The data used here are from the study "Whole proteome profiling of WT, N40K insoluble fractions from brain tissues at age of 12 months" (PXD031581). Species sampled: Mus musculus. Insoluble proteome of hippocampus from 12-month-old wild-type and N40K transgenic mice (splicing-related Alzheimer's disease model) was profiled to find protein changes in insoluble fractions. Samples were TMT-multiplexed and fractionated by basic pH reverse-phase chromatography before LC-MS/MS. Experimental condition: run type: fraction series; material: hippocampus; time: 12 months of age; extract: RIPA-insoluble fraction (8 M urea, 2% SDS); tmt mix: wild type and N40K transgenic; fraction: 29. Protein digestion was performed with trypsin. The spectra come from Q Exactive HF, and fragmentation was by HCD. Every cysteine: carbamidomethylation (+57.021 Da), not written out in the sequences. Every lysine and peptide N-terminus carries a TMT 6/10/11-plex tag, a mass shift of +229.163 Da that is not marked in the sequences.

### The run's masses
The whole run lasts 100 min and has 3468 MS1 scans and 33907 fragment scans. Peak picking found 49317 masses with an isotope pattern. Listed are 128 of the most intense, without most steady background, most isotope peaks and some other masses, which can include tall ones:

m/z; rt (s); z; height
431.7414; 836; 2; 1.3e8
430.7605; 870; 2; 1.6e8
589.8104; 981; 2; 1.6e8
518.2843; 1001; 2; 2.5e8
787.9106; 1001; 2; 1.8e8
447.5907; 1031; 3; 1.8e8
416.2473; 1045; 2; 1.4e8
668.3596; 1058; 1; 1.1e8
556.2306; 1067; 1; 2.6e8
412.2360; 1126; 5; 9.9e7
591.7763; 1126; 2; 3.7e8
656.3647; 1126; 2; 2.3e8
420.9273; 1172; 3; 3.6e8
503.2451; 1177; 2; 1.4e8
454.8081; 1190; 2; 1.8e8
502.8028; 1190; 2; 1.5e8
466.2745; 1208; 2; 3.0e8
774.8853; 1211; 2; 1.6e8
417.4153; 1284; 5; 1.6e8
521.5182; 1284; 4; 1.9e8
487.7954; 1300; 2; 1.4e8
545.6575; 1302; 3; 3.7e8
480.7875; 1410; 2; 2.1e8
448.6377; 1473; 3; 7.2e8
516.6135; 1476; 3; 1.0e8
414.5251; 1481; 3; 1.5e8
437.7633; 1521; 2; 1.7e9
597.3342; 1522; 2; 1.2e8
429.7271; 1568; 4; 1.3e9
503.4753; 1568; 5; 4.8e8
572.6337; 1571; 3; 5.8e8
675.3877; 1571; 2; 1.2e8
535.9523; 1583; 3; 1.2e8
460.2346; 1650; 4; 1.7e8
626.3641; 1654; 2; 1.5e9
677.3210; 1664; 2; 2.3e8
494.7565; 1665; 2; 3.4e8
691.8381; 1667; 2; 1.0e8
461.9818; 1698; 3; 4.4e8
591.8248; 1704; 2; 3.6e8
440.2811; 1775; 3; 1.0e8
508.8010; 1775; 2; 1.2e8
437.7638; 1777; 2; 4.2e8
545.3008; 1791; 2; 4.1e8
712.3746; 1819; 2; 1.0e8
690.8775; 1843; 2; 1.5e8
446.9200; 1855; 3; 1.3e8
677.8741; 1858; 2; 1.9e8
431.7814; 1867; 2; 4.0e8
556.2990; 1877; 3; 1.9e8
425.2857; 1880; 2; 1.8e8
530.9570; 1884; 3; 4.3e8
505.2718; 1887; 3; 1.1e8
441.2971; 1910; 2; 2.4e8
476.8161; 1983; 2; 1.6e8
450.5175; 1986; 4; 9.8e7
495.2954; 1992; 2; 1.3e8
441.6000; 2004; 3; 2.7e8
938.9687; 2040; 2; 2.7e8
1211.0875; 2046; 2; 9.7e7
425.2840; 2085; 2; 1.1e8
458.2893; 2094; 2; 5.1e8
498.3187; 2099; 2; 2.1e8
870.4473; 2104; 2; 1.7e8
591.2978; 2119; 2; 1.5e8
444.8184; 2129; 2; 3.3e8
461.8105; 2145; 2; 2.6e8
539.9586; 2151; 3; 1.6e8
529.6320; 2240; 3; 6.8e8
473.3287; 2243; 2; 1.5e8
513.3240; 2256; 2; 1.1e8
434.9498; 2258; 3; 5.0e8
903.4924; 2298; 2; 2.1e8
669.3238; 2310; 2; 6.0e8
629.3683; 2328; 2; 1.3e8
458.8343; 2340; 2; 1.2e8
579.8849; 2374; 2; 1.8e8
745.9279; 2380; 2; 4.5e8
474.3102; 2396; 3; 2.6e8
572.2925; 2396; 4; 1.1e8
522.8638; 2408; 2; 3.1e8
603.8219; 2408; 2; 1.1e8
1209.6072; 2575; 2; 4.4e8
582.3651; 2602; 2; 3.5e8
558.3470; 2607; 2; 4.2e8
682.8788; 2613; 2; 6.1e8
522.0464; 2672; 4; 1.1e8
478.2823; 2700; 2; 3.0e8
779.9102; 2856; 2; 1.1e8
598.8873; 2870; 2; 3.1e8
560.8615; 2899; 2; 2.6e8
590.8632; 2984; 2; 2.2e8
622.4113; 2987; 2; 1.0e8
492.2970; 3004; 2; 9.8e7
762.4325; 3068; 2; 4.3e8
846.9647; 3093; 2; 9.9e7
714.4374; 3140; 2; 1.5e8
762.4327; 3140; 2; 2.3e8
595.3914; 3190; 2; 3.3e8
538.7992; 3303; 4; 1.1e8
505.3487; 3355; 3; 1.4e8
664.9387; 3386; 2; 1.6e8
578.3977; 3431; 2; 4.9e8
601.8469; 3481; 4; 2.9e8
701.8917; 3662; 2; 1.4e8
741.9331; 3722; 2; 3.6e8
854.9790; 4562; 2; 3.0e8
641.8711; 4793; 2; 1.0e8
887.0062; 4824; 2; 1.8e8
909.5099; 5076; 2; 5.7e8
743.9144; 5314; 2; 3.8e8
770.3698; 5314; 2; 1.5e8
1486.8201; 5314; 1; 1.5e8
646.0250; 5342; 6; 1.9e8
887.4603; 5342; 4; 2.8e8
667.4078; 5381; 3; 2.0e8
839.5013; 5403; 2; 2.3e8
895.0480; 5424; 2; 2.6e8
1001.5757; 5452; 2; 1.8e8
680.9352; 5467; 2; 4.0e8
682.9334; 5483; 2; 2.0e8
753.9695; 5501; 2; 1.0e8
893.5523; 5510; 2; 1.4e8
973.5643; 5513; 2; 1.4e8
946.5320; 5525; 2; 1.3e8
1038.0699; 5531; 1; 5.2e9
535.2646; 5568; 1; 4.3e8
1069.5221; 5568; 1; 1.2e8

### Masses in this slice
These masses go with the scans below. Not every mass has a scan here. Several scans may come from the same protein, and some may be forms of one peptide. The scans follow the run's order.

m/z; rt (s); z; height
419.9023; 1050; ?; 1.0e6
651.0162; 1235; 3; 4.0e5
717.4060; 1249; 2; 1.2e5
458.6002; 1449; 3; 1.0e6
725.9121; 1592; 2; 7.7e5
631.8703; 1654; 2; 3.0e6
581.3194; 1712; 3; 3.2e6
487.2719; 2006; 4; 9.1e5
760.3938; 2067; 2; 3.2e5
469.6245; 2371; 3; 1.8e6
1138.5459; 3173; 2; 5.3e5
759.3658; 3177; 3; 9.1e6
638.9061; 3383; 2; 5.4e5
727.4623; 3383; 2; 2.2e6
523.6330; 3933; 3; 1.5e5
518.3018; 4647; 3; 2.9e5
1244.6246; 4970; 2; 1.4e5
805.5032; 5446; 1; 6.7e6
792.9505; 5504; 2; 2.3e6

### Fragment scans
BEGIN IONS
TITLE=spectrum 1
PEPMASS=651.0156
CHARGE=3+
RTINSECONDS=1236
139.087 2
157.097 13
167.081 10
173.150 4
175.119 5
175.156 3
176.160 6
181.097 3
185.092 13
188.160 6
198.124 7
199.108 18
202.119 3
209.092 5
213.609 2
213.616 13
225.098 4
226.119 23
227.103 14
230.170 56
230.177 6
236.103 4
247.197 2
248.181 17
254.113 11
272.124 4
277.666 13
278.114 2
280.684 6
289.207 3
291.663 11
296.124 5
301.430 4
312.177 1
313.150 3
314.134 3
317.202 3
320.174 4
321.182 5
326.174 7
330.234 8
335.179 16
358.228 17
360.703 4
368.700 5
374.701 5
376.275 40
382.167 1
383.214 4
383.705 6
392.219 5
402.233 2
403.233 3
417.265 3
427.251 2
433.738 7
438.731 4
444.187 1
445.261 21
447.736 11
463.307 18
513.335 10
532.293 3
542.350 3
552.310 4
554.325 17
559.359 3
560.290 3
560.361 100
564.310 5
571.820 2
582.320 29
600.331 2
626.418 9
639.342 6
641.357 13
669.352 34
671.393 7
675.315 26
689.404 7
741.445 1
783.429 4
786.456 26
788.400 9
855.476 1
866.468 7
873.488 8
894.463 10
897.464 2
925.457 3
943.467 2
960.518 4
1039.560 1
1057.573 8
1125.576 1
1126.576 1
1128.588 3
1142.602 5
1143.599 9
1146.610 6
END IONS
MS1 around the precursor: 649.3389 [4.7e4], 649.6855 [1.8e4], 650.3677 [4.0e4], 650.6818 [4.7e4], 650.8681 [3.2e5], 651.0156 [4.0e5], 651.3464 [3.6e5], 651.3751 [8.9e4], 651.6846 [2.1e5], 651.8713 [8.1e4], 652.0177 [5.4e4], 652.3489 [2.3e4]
ID: QSHSPQPSSPEPSK
Est. probability: 99%
Also possible: none in contention
Peaks accounted for:
- y1 +K, 376.275
- y2 +S, 463.307
- y3 +P, 560.361
- y3++, 280.684
- y4 +E, 689.404
- y5 +P, 786.456
- y6 +S, 873.488
- y7 +S, 960.518
- y8 +P, 1057.573
- b1 +Q, 358.228
- b2 +S, 445.261
- b3 +H, 582.320
- b3++, 291.663
- b4 +S, 669.352
- b4++, 335.179
- b5++ +P, 383.705
- b6 +Q, 894.463
- b6++, 447.736
- y3-H2O, 542.350
- y4-H2O, 671.393
- y6-H2O, 855.476
- y8-H2O, 1039.560
- y13-H2O++, 788.400
- b2-H2O, 427.251
- b3-H2O, 564.310
- b4-H2O++, 326.174
- b5-H2O++, 374.701
- b6-H2O++, 438.731
- a1, 330.234
- a2, 417.265
- a3, 554.325
- a4, 641.357
- a6, 866.468
- int. SP-CO, 157.097
- int. SP-H2O, 167.081
- int. SP, 185.092
- int. PQ-CO, 198.124
- int. PE-CO, 199.108
- int. PE-H2O, 209.092
- int. SH, 225.098
- int. PQ, 226.119
- int. PE, 227.103
- int. PSS-H2O, 254.113
- int. PSS, 272.124
- int. SPE-H2O, 296.124
- int. SPQ, 313.150
- int. SPE, 314.134
- tag ion, 230.170
Apparently also in the isolation window: SNEDLHK (2+), giving y2 513.335, b3 560.290, y3 626.418, b4 675.315, y4 741.445, b6 925.457

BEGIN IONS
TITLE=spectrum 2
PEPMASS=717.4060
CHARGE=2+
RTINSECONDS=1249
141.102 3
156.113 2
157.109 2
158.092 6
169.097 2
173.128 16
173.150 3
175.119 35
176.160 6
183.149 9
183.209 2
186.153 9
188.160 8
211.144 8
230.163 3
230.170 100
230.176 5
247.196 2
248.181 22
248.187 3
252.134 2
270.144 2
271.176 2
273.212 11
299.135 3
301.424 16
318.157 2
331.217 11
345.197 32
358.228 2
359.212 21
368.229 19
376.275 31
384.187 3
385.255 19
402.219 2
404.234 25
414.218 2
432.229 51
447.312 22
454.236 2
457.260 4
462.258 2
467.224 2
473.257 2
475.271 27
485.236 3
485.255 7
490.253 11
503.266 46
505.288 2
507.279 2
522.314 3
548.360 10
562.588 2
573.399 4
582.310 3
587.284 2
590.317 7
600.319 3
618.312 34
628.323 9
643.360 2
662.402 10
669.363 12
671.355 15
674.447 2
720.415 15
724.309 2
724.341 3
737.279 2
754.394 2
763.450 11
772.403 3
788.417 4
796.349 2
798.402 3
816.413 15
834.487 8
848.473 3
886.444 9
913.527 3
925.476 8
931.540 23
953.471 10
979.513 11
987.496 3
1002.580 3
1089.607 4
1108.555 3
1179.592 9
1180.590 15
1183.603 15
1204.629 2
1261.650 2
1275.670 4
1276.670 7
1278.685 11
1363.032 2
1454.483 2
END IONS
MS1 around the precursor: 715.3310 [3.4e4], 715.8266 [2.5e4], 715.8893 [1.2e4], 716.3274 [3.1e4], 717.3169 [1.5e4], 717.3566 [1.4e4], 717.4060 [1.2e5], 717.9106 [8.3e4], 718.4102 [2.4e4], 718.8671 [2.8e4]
ID: DSAPATNTAK
Est. probability: 99%
Also possible: none in contention
Peaks accounted for:
- y1 +K, 376.275
- y2 +A, 447.312
- y3 +T, 548.360
- y4 +N, 662.402
- y5 +T, 763.450
- y6 +A, 834.487
- y7 +P, 931.540
- y8 +A, 1002.580
- y9 +S, 1089.607
- b1 +D, 345.197
- b2 +S, 432.229
- b3 +A, 503.266
- b4 +P, 600.319
- b5 +A, 671.355
- b6 +T, 772.403
- b7 +N, 886.444
- b8 +T, 987.496
- y7-H2O, 913.527
- b2-H2O, 414.218
- b3-H2O, 485.255
- b4-H2O, 582.310
- b6-H2O, 754.394
- a2, 404.234
- a3, 475.271
- a5, 643.360
- int. PAT-H2O, 252.134
- int. PAT, 270.144
- int. PATN, 384.187
- int. PATNT, 485.236
- tag ion, 230.170

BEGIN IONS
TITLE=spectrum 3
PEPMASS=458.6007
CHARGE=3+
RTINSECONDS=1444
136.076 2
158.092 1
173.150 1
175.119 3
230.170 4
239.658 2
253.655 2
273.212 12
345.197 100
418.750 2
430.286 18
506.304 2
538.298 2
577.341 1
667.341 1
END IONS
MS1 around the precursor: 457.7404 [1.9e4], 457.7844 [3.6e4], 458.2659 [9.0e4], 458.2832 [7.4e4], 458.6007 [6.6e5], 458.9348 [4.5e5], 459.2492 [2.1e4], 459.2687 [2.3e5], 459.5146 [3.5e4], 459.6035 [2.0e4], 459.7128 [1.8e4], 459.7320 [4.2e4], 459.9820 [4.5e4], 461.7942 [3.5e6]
ID: RHALEYSLR
Est. probability: 90%
Also possible: none in contention
Peaks accounted for:
- y1 +R, 175.119
- y4 +YSL, 538.298
- y5 +E, 667.341
- b5++, 418.750
- y1-NH3, 158.092
- b2-NH3, 506.304
- b2-NH3++, 253.655
- b3-NH3, 577.341
- imm Y, 136.076
- tag ion, 230.170

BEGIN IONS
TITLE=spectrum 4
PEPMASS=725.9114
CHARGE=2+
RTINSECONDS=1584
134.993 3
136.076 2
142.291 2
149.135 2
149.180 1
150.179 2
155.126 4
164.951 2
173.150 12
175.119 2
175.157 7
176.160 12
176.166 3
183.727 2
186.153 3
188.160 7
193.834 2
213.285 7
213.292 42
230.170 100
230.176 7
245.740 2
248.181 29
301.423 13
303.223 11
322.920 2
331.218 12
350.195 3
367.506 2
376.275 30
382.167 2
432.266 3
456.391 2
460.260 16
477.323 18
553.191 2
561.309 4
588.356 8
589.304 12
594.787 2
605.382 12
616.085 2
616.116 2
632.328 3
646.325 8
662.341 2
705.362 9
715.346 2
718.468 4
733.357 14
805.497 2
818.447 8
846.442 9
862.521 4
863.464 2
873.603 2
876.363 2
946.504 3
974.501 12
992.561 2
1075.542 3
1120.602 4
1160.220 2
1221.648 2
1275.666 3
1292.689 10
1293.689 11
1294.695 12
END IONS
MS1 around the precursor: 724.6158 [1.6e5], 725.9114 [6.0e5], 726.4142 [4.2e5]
ID: TEEGSLQTK
Est. probability: 99%
Also possible: none in contention
Peaks accounted for:
- y1 +K, 376.275
- y2 +T, 477.323
- y3 +Q, 605.382
- y4 +L, 718.468
- y5 +S, 805.497
- y6 +G, 862.521
- y8 +EE, 1120.602
- b1 +T, 331.218
- b2 +E, 460.260
- b3 +E, 589.304
- b4 +G, 646.325
- b5 +S, 733.357
- b6 +L, 846.442
- b7 +Q, 974.501
- b8 +T, 1075.542
- y3-NH3, 588.356
- b5-H2O, 715.346
- a1, 303.223
- a2, 432.266
- a3, 561.309
- a5, 705.362
- a6, 818.447
- a7, 946.504
- tag ion, 230.170

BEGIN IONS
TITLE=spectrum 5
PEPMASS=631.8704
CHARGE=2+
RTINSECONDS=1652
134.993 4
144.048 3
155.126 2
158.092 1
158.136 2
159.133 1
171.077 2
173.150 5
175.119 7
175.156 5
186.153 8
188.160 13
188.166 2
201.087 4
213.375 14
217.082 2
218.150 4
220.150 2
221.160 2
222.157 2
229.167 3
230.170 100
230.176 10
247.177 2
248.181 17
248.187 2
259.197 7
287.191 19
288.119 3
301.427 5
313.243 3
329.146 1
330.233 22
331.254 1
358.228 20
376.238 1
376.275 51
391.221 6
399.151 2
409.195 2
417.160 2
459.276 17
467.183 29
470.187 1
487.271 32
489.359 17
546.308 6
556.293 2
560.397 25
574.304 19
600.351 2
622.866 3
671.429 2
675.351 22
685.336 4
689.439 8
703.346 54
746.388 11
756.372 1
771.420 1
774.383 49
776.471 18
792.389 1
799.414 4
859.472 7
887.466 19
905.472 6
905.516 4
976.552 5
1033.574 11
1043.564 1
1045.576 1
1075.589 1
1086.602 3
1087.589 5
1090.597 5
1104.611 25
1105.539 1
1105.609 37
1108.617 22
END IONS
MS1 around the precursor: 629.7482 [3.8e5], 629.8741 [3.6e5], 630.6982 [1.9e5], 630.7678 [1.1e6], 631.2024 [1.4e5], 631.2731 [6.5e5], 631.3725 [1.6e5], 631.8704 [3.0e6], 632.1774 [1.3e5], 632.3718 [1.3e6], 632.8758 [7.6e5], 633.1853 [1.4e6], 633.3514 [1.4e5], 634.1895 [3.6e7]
ID: GAETDAIK
Est. probability: 70%
Also possible: none in contention
Peaks accounted for:
- y1 +K, 376.275
- y2 +I, 489.359
- y3 +A, 560.397
- y5 +TD, 776.471
- y6 +E, 905.516
- y7 +A, 976.552
- b1 +G, 287.191
- b2 +A, 358.228
- b3 +E, 487.271
- b5 +TD, 703.346
- b6 +A, 774.383
- b7 +I, 887.466
- b5-H2O, 685.336
- b6-H2O, 756.372
- a1, 259.197
- a2, 330.233
- a3, 459.276
- a5, 675.351
- a6, 746.388
- a7, 859.472
- prec-H2O++, 622.866
- int. AE, 201.087
- int. TD, 217.082
- int. TDA, 288.119
- int. AETD, 417.160
- tag ion, 230.170

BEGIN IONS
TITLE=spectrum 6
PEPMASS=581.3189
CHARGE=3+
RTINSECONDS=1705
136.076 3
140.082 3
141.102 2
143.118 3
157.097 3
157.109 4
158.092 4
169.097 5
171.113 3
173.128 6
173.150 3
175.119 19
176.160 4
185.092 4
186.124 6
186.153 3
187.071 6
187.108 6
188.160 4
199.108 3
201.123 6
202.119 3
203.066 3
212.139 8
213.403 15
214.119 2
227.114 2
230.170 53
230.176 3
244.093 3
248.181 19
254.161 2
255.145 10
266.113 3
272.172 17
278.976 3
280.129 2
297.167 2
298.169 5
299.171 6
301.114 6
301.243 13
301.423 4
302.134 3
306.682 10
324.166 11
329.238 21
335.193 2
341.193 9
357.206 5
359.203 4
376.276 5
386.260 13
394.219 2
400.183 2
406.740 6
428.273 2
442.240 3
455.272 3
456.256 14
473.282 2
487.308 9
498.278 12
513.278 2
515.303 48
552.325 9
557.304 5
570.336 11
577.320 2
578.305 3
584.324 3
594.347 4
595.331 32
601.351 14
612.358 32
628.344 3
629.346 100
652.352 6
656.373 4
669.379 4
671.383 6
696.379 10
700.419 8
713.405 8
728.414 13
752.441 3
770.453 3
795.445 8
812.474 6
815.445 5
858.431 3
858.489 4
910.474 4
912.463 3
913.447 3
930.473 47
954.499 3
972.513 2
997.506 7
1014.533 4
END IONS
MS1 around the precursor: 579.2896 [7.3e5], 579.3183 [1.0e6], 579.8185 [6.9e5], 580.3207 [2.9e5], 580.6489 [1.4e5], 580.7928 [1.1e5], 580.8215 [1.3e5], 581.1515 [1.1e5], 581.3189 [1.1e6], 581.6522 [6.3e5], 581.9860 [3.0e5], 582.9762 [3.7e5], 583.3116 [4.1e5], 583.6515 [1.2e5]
ID: VGENVSDVTPSRPR
Est. probability: 99%
Also possible: none in contention
Peaks accounted for:
- y1 +R, 175.119
- y2 +P, 272.172
- y3 +R, 428.273
- y5 +PS, 612.358
- y5++, 306.682
- y6 +T, 713.405
- y6++, 357.206
- y7 +V, 812.474
- y7++, 406.740
- y9 +SD, 1014.533
- y10++ +V, 557.304
- b1 +V, 329.238
- b2 +G, 386.260
- b3 +E, 515.303
- b4 +N, 629.346
- b5 +V, 728.414
- b6 +S, 815.445
- b7 +D, 930.473
- y1-H2O, 157.109
- y1-NH3, 158.092
- y2-H2O, 254.161
- y2-NH3, 255.145
- y4-NH3, 498.278
- y5-H2O, 594.347
- y5-NH3, 595.331
- y5-NH3++, 298.169
- y6-NH3, 696.379
- y7-NH3, 795.445
- y8-NH3, 910.474
- y9-NH3, 997.506
- b7-H2O, 912.463
- b7-NH3, 913.447
- a1, 301.243
- a3, 487.308
- a4, 601.351
- a5, 700.419
- int. PS-CO, 157.097
- int. VS-H2O, 169.097
- int. TP-CO, 171.113
- int. VT-CO, 173.128
- int. PS, 185.092
- int. NV-CO, 186.124
- int. GE, 187.071
- int. VS, 187.108
- int. TP, 199.108
- int. VT, 201.123
- int. SD, 203.066
- int. NV, 214.119
- int. EN, 244.093
- int. GEN, 301.114
- int. VSD, 302.134
- int. PSR, 341.193
- int. GENV, 400.183
- int. TPSR, 442.240
- tag ion, 230.170

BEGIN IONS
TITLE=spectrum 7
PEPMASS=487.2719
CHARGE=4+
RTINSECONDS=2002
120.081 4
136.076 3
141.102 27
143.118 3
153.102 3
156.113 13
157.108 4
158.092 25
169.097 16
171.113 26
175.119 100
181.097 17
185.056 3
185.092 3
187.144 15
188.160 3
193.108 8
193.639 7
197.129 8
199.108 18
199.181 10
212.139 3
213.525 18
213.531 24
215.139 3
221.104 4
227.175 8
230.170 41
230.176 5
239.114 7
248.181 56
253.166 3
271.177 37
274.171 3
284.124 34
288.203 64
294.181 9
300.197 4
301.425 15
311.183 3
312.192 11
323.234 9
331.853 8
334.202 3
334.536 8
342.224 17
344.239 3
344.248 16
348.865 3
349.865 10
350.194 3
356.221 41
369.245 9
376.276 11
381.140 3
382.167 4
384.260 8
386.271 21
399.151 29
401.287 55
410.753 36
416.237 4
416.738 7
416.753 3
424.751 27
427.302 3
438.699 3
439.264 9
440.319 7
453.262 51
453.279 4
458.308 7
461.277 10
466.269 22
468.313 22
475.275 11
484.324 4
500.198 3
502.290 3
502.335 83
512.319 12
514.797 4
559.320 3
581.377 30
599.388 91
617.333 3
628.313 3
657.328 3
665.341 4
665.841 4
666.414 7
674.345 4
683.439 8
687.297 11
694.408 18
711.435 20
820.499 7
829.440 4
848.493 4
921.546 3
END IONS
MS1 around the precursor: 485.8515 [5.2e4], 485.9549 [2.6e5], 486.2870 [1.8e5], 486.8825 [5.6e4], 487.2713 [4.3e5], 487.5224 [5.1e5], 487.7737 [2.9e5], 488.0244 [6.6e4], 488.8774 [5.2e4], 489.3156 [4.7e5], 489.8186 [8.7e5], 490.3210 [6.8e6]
ID: RVPEHTPADDPTLLR
Est. probability: 99%
Also possible: none in contention
Peaks accounted for:
- y1 +R, 175.119
- y2 +L, 288.203
- y3 +L, 401.287
- y4 +T, 502.335
- y5 +P, 599.388
- y5++, 300.197
- y7 +DD, 829.440
- b1 +R, 386.271
- b1++, 193.639
- b4 +VPE, 711.435
- b4++, 356.221
- b5 +H, 848.493
- b5++, 424.751
- b6++ +T, 475.275
- b8++ +PA, 559.320
- b10++ +DD, 674.345
- y1-H2O, 157.108
- y1-NH3, 158.092
- y2-NH3, 271.177
- y3-NH3, 384.260
- y4-H2O, 484.324
- y5-H2O, 581.377
- b2-NH3, 468.313
- b4-NH3, 694.408
- b5-NH3++, 416.237
- b6-H2O++, 466.269
- b7-H2O++, 514.797
- b10-H2O++, 665.341
- a4, 683.439
- a5, 820.499
- int. PA-CO, 141.102
- int. PA, 169.097
- int. TP-CO, 171.113
- int. TP-H2O, 181.097
- int. TL-CO, 187.144
- int. VP, 197.129
- int. TP, 199.108
- int. LL-CO, 199.181
- int. TL, 215.139
- int. HT-H2O, 221.104
- int. LL, 227.175
- int. HT, 239.114
- int. PAD, 284.124
- int. PTL-H2O, 294.181
- int. PTL, 312.192
- int. PADD, 399.151
- tag ion, 230.170
- b10-H2O++ isotope, 665.841

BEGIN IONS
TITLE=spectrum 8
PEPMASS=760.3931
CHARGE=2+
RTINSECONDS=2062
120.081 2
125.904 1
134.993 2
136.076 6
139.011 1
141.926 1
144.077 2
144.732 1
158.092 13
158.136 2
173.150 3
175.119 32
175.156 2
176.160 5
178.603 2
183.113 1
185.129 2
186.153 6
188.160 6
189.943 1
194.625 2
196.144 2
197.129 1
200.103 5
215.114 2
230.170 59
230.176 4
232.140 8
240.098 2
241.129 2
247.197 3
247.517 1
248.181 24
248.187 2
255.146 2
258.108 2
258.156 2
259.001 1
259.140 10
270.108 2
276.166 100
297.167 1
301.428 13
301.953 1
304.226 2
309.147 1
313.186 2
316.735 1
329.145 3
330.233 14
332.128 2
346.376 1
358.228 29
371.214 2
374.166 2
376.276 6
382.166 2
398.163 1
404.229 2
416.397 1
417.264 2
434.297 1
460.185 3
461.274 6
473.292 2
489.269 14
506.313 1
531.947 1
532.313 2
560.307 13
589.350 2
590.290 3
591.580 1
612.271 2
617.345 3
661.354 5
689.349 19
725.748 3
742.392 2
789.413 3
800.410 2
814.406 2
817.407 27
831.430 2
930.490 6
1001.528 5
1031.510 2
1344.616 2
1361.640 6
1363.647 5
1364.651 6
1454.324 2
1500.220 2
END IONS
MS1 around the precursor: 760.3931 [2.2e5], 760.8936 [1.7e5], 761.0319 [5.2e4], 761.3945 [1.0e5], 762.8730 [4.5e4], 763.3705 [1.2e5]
ID: QMAEQIAQDTR
Est. probability: 99%
Also possible: none in contention
Peaks accounted for:
- y1 +R, 175.119
- y2 +T, 276.166
- y5 +AQD, 590.290
- y7 +QI, 831.430
- y9 +AE, 1031.510
- b1 +Q, 358.228
- b2 +M, 489.269
- b3 +A, 560.307
- b4 +E, 689.349
- b5 +Q, 817.407
- b6 +I, 930.490
- b7 +A, 1001.528
- y1-NH3, 158.092
- y2-H2O, 258.156
- y2-NH3, 259.140
- y3-NH3, 374.166
- y7-NH3, 814.406
- a1, 330.233
- a2, 461.274
- a3, 532.313
- a4, 661.354
- a5, 789.413
- int. IA, 185.129
- int. AQ, 200.103
- int. EQ-H2O, 240.098
- int. EQ, 258.108
- int. QIA, 313.186
- int. AEQ, 329.145
- int. MAE, 332.128
- int. MAEQ, 460.185
- tag ion, 230.170

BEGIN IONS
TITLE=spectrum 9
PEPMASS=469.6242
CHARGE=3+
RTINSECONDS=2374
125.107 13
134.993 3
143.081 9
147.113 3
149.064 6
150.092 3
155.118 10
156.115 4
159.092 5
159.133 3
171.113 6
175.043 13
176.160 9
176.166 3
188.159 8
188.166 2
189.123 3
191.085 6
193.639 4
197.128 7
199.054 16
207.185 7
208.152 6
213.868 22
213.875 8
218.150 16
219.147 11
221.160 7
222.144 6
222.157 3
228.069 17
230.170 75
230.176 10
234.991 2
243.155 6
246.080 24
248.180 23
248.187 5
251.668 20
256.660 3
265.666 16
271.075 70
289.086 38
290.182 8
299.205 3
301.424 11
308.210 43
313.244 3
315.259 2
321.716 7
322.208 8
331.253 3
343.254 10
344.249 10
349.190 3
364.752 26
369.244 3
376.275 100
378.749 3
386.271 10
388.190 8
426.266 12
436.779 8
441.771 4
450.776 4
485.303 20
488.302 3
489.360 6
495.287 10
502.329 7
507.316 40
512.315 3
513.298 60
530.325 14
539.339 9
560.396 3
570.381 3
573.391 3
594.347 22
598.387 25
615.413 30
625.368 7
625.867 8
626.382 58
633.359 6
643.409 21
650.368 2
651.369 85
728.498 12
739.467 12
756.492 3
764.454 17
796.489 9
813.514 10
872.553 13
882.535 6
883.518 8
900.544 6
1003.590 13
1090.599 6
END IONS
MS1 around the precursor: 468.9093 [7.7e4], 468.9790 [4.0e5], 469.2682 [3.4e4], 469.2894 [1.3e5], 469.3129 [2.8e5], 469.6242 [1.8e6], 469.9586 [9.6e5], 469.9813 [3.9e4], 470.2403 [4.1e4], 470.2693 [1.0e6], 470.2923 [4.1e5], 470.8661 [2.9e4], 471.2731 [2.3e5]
ID: RGSLLGSMK
Est. probability: 99%
Also possible: none in contention
Peaks accounted for:
- y1 +K, 376.275
- y2 +M, 507.316
- y3 +S, 594.347
- y4 +G, 651.369
- y5 +L, 764.454
- b1 +R, 386.271
- b1++, 193.639
- b3 +GS, 530.325
- b3++, 265.666
- b4 +L, 643.409
- b4++, 322.208
- b5 +L, 756.492
- b5++, 378.749
- b6 +G, 813.514
- b7 +S, 900.544
- b7++, 450.776
- y4-H2O, 633.359
- b2-NH3, 426.266
- b3-H2O, 512.315
- b3-NH3, 513.298
- b3-H2O++, 256.660
- b4-NH3, 626.382
- b5-NH3, 739.467
- b6-NH3, 796.489
- b7-H2O, 882.535
- b7-NH3, 883.518
- b7-H2O++, 441.771
- a3, 502.329
- a4, 615.413
- a5, 728.498
- a7, 872.553
- int. LG, 171.113
- tag ion, 230.170

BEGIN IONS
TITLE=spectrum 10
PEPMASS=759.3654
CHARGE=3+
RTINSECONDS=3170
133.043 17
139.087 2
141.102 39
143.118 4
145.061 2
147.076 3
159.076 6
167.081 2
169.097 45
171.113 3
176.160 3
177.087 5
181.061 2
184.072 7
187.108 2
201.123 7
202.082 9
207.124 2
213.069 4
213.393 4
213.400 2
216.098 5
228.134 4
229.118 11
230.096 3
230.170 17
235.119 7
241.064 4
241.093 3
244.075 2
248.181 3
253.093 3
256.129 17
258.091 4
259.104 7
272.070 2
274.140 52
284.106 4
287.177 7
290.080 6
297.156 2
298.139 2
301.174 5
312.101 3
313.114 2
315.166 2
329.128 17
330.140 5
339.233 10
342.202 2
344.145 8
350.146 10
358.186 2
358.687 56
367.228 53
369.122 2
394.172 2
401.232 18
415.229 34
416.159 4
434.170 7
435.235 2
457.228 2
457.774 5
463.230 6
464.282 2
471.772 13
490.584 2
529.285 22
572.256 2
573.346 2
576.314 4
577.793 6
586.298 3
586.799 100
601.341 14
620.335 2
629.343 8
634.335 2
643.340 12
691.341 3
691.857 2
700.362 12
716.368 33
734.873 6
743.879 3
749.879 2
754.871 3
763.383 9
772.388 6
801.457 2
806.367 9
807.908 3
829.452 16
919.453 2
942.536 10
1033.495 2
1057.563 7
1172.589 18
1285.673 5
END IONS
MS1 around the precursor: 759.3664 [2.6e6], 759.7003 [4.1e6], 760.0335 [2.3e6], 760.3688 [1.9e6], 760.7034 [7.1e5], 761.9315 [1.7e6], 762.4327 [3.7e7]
ID: HPHDIIDDINSGAVECPAS
Est. probability: 99%
Also possible: none in contention
Peaks accounted for:
- y2 +AS, 177.087
- y3 +P, 274.140
- y4 +C, 434.170
- b1 +H, 367.228
- b2 +P, 464.282
- b3 +H, 601.341
- b3++, 301.174
- b4 +D, 716.368
- b4++, 358.687
- b5 +I, 829.452
- b5++, 415.229
- b6 +I, 942.536
- b6++, 471.772
- b7 +D, 1057.563
- b7++, 529.285
- b8 +D, 1172.589
- b8++, 586.799
- b9 +I, 1285.673
- b9++, 643.340
- b10++ +N, 700.362
- b11++ +S, 743.879
- b12++ +G, 772.388
- b13++ +A, 807.908
- y2-H2O, 159.076
- y3-H2O, 256.129
- y4-H2O, 416.159
- b8-H2O++, 577.793
- b9-H2O++, 634.335
- b11-H2O++, 734.873
- b12-H2O++, 763.383
- a1, 339.233
- a3, 573.346
- a5, 801.457
- int. PA-CO, 141.102
- int. AV-CO, 143.118
- int. SG, 145.061
- int. PA, 169.097
- int. AV, 171.113
- int. NS-H2O, 184.072
- int. DI-CO, 201.123
- int. NS, 202.082
- int. PH-CO, 207.124
- int. SGA, 216.098
- int. IN, 228.134
- int. DI, 229.118
- int. CP-CO, 230.096
- int. PH, 235.119
- int. NSG-H2O, 241.093
- int. HD, 253.093
- int. CP, 258.091
- int. NSG, 259.104
- int. EC-H2O, 272.070
- int. EC, 290.080
- int. INS-H2O, 297.156
- int. INS, 315.166
- int. CPA, 329.128
- int. NSGA, 330.140
- int. DII, 342.202
- int. IDD, 344.145
- int. PHD, 350.146
- int. DIID, 457.228
- int. PHDI, 463.230
- int. PHDII, 576.314
- int. PHDIID, 691.341
- imm C(cam), 133.043
- tag ion, 230.170

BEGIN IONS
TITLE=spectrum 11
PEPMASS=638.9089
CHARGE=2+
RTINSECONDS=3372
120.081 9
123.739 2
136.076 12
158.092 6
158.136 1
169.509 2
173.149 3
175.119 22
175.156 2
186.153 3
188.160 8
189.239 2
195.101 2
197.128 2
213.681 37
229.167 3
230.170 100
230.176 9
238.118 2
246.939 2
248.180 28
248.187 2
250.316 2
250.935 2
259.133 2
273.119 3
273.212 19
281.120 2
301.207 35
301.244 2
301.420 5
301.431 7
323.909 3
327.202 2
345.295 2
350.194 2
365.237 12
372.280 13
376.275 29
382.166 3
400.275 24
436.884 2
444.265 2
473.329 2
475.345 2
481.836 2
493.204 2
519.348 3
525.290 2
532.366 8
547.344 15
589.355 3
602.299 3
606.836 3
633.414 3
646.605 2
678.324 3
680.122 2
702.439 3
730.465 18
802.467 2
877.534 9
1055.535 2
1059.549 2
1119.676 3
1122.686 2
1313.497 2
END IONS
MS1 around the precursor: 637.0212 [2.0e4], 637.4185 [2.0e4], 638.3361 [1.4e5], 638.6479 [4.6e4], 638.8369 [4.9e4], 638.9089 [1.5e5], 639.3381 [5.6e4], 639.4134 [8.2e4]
ID: AVFPTGVK
Est. probability: 99%
Also possible: none in contention
Peaks accounted for:
- y1 +K, 376.275
- y2 +V, 475.345
- y3 +G, 532.366
- y4 +T, 633.414
- y5 +P, 730.465
- y6 +F, 877.534
- b1 +A, 301.207
- b2 +V, 400.275
- b3 +F, 547.344
- b6 +PTG, 802.467
- a1, 273.212
- a2, 372.280
- a3, 519.348
- imm F, 120.081
- tag ion, 230.170

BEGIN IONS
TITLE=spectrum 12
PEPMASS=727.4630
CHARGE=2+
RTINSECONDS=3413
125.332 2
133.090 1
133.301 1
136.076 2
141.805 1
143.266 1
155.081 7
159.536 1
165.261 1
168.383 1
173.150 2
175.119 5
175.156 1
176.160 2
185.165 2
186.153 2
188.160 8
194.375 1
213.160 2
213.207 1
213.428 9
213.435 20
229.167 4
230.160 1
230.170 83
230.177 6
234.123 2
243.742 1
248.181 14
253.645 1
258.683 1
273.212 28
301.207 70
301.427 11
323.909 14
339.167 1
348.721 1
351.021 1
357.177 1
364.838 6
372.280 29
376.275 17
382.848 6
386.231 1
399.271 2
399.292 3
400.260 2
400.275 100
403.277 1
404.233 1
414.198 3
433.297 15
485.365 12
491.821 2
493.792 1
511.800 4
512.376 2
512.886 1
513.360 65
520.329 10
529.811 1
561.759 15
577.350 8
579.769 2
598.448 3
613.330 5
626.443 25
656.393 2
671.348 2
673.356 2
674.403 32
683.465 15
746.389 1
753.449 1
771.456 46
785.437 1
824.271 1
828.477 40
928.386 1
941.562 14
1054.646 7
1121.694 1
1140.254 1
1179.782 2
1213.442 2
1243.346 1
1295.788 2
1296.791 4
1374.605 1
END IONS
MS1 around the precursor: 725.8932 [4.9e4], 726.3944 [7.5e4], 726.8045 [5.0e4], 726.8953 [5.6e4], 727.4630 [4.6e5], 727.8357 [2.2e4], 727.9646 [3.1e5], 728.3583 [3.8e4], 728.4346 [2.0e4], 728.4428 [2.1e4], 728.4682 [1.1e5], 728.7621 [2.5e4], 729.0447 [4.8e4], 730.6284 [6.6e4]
ID: AVILGPPGSGK
Est. probability: 99%
Also possible: none in contention
Peaks accounted for:
- y1 +K, 376.275
- y2 +G, 433.297
- y3 +S, 520.329
- y4 +G, 577.350
- y5 +P, 674.403
- y6 +P, 771.456
- y6++, 386.231
- y7 +G, 828.477
- y8 +L, 941.562
- y9 +I, 1054.646
- b1 +A, 301.207
- b2 +V, 400.275
- b3 +I, 513.360
- b4 +L, 626.443
- b5 +G, 683.465
- y5-H2O, 656.393
- y6-H2O, 753.449
- a1, 273.212
- a2, 372.280
- a3, 485.365
- a4, 598.448
- int. GP, 155.081
- int. VI-CO, 185.165
- int. VI, 213.160
- int. PPGS, 339.167
- tag ion, 230.170

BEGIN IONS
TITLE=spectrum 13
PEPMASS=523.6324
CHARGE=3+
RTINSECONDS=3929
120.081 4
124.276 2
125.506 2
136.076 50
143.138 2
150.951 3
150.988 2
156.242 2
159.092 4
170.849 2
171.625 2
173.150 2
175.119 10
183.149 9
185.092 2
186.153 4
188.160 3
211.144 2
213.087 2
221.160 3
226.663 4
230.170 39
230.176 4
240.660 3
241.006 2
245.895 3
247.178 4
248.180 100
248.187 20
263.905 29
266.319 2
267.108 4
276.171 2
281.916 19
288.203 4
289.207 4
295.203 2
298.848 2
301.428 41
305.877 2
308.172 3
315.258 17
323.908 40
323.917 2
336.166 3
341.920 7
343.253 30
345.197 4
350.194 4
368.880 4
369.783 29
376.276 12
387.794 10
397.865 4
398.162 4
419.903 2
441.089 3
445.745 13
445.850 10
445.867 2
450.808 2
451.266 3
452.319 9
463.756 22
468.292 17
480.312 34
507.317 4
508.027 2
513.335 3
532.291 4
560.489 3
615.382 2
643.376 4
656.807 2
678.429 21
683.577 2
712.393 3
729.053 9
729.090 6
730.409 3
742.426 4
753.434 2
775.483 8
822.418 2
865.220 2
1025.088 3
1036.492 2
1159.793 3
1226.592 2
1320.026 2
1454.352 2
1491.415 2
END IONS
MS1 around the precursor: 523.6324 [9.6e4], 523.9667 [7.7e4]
ID: IHYSPPLPM[+15.9949]LR
Est. probability: 99%
Also possible: none in contention
Peaks accounted for:
- y1 +R, 175.119
- y2 +L, 288.203
- y4 +PM[+15.9949], 532.291
- y6 +PL, 742.426
- y8++ +SP, 463.756
- b1 +I, 343.253
- b2 +H, 480.312
- b2++, 240.660
- b3 +Y, 643.376
- b4 +S, 730.409
- y4-CH4SO, 468.292
- y6-CH4SO, 678.429
- y7-CH4SO, 775.483
- b4-H2O, 712.393
- a1, 315.258
- a2, 452.319
- a3, 615.382
- imm Y, 136.076
- tag ion, 230.170

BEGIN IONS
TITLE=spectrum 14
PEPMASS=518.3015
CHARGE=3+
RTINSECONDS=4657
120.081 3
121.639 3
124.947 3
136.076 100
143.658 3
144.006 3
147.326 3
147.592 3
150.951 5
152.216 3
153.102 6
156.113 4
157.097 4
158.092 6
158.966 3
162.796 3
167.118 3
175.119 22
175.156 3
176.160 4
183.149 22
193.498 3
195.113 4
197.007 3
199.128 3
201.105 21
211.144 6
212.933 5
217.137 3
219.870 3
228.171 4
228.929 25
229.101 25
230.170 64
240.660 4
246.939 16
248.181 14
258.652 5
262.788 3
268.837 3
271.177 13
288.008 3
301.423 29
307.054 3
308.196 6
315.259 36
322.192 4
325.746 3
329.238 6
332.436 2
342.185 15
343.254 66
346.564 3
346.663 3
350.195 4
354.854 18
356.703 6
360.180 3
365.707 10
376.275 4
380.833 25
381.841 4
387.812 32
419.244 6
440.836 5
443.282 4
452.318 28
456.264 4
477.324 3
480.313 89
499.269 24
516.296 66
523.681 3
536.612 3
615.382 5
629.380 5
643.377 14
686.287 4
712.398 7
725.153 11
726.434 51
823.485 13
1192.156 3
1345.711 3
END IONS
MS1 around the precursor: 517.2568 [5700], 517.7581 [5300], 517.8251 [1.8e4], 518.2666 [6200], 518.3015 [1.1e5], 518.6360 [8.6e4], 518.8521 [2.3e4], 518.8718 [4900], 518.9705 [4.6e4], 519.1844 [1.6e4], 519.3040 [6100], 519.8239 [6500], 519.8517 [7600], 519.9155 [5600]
Against scan 13, this peptide measures about 15.99 Da lighter. Shared peaks include scan 13's b1, b2, b2++, b3 and y1. Moved by the same mass: scan 13's y4 to 516.296, y6 to 726.434.
ID: IHYSPPLPMLR
Est. probability: 99%
Also possible: none in contention
Peaks accounted for:
- y1 +R, 175.119
- y3 +ML, 419.244
- y4 +P, 516.296
- y4++, 258.652
- y5 +L, 629.380
- y6 +P, 726.434
- y7 +P, 823.485
- b1 +I, 343.254
- b2 +H, 480.313
- b2++, 240.660
- b3 +Y, 643.377
- b3++, 322.192
- b4++ +S, 365.707
- y1-NH3, 158.092
- y2-NH3, 271.177
- y4-NH3, 499.269
- b4-H2O, 712.398
- b4-H2O++, 356.703
- a1, 315.259
- a2, 452.318
- a3, 615.382
- int. PP-CO, 167.118
- int. PL-CO, 183.149
- int. PP, 195.113
- int. PM-CO, 201.105
- int. PL, 211.144
- int. PM, 229.101
- int. PPL, 308.196
- int. LPM, 342.185
- imm Y, 136.076
- tag ion, 230.170

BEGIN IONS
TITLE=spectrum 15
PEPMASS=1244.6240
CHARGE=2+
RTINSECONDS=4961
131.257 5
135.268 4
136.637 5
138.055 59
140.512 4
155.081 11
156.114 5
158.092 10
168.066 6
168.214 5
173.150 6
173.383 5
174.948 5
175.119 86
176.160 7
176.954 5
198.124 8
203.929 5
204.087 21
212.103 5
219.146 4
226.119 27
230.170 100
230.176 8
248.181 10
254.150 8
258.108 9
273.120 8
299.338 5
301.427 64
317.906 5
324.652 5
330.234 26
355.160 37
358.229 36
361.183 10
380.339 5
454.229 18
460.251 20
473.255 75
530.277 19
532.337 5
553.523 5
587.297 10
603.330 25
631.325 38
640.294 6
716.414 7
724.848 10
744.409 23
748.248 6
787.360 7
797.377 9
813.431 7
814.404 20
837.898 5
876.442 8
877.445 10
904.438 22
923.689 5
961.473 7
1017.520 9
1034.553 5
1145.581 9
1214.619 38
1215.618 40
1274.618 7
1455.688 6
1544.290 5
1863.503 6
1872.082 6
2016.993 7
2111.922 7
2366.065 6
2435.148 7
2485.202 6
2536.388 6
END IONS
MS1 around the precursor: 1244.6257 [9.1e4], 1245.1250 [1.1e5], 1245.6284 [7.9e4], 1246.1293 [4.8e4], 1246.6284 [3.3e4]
ID: QDGTLCLQEPGVFPQEVADR
Est. probability: 99%
Also possible: none in contention
Peaks accounted for:
- y1 +R, 175.119
- y3 +AD, 361.183
- y4 +V, 460.251
- y7 +PQE, 814.404
- y8 +F, 961.473
- y11 +PGV, 1214.619
- b1 +Q, 358.229
- b2 +D, 473.255
- b3 +G, 530.277
- b4 +T, 631.325
- b5 +L, 744.409
- b6 +C, 904.438
- b7 +L, 1017.520
- b8 +Q, 1145.581
- b9 +E, 1274.618
- y1-NH3, 158.092
- y2-NH3, 273.120
- y7-NH3, 797.377
- a1, 330.234
- a4, 603.330
- a5, 716.414
- a6, 876.442
- int. PG, 155.081
- int. PQ-CO, 198.124
- int. PQ, 226.119
- int. PGV, 254.150
- int. QE, 258.108
- int. QEP, 355.160
- int. PQEV, 454.229
- int. PQEVAD, 640.294
- tag ion, 230.170
- y11 isotope, 1215.618

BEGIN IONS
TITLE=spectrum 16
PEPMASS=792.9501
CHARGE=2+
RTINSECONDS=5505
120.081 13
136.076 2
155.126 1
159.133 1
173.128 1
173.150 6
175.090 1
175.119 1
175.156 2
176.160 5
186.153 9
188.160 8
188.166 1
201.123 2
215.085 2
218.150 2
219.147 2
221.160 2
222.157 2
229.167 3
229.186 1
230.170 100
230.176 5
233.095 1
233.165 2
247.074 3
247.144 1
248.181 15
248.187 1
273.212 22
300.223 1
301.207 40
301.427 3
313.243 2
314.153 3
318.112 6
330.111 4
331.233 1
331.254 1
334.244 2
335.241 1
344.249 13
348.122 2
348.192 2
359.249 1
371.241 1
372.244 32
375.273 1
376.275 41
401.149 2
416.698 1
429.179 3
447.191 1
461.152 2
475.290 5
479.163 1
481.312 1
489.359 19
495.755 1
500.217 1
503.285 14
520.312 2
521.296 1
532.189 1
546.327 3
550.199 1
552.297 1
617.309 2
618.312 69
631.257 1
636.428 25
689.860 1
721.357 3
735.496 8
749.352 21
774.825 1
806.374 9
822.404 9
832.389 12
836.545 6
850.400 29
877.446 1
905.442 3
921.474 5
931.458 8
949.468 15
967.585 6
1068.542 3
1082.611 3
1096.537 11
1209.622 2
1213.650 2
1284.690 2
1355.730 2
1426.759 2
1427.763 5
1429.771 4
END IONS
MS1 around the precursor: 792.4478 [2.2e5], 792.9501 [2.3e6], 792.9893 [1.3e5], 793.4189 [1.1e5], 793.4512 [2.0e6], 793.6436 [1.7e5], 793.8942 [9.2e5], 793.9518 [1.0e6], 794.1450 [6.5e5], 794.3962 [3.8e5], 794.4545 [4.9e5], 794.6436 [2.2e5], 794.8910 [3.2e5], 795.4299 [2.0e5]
ID: AAMDMTVFLK
Est. probability: 99%
Also possible: none in contention
Peaks accounted for:
- y1 +K, 376.275
- y2 +L, 489.359
- y3 +F, 636.428
- y4 +V, 735.496
- y5 +T, 836.545
- y6 +M, 967.585
- y7 +D, 1082.611
- y8 +M, 1213.650
- y9 +A, 1284.690
- b1 +A, 301.207
- b2 +A, 372.244
- b3 +M, 503.285
- b4 +D, 618.312
- b5 +M, 749.352
- b6 +T, 850.400
- b7 +V, 949.468
- b8 +F, 1096.537
- b9 +L, 1209.622
- y1-NH3, 359.249
- b6-H2O, 832.389
- b7-H2O, 931.458
- a1, 273.212
- a2, 344.249
- a3, 475.290
- a5, 721.357
- a6, 822.404
- a7, 921.474
- a8, 1068.542
- int. TV-CO, 173.128
- int. TV, 201.123
- int. MT-H2O, 215.085
- int. VF-CO, 219.147
- int. MT, 233.095
- int. MD, 247.074
- int. VF, 247.144
- int. AMD, 318.112
- int. DMT-H2O, 330.111
- int. DMT, 348.122
- int. TVF, 348.192
- int. DMTV, 447.191
- int. MDMT, 479.163
- imm F, 120.081
- tag ion, 230.170

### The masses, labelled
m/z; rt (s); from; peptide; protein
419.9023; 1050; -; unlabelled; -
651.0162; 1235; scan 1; QSHSPQPSSPEPSK; Jph1
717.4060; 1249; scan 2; DSAPATNTAK; Myo5b
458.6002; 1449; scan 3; RHALEYSLR; Lsamp
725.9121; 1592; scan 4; TEEGSLQTK; Tubgcp6
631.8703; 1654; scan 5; GAETDAIK (uncertain); -
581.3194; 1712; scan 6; VGENVSDVTPSRPR; Tubgcp6
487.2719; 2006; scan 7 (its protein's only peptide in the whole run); RVPEHTPADDPTLLR; Eif2b4 (rests on one peptide)
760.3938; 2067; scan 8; QMAEQIAQDTR; Tubgcp6
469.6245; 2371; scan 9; RGSLLGSMK; Jph1
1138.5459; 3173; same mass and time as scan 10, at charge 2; HPHDIIDDINSGAVECPAS; Rpl12
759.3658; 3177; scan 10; HPHDIIDDINSGAVECPAS; Rpl12
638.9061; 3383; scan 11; AVFPTGVK; Tubgcp6
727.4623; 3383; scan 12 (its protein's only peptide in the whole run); AVILGPPGSGK; Ak4 (rests on one peptide)
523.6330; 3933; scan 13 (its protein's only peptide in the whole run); IHYSPPLPM[+15.9949]LR; Maob (rests on one peptide)
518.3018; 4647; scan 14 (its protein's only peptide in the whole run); IHYSPPLPMLR; Maob (rests on one peptide)
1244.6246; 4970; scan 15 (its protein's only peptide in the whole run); QDGTLCLQEPGVFPQEVADR; Zyg11b (rests on one peptide)
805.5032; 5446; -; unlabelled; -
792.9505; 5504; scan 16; AAMDMTVFLK; Myo5b

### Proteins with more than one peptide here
- Scans 1 and 9: 2 peptides of Junctophilin-1 (Jph1, Q9ET80). These scans cover residues 214-222 and 472-485 of its 660 residues.
- Scans 2 and 16: 2 peptides of Unconventional myosin-Vb (Myo5b, P21271). These scans cover residues 597-606 and 1136-1145 of its 1818 residues.
- Scans 4, 6, 8 and 11: 4 peptides of Gamma-tubulin complex component 6 (Tubgcp6, G5E8P0). These scans cover residues 492-499, 690-700, 1132-1145 and 1292-1300 of its 1769 residues.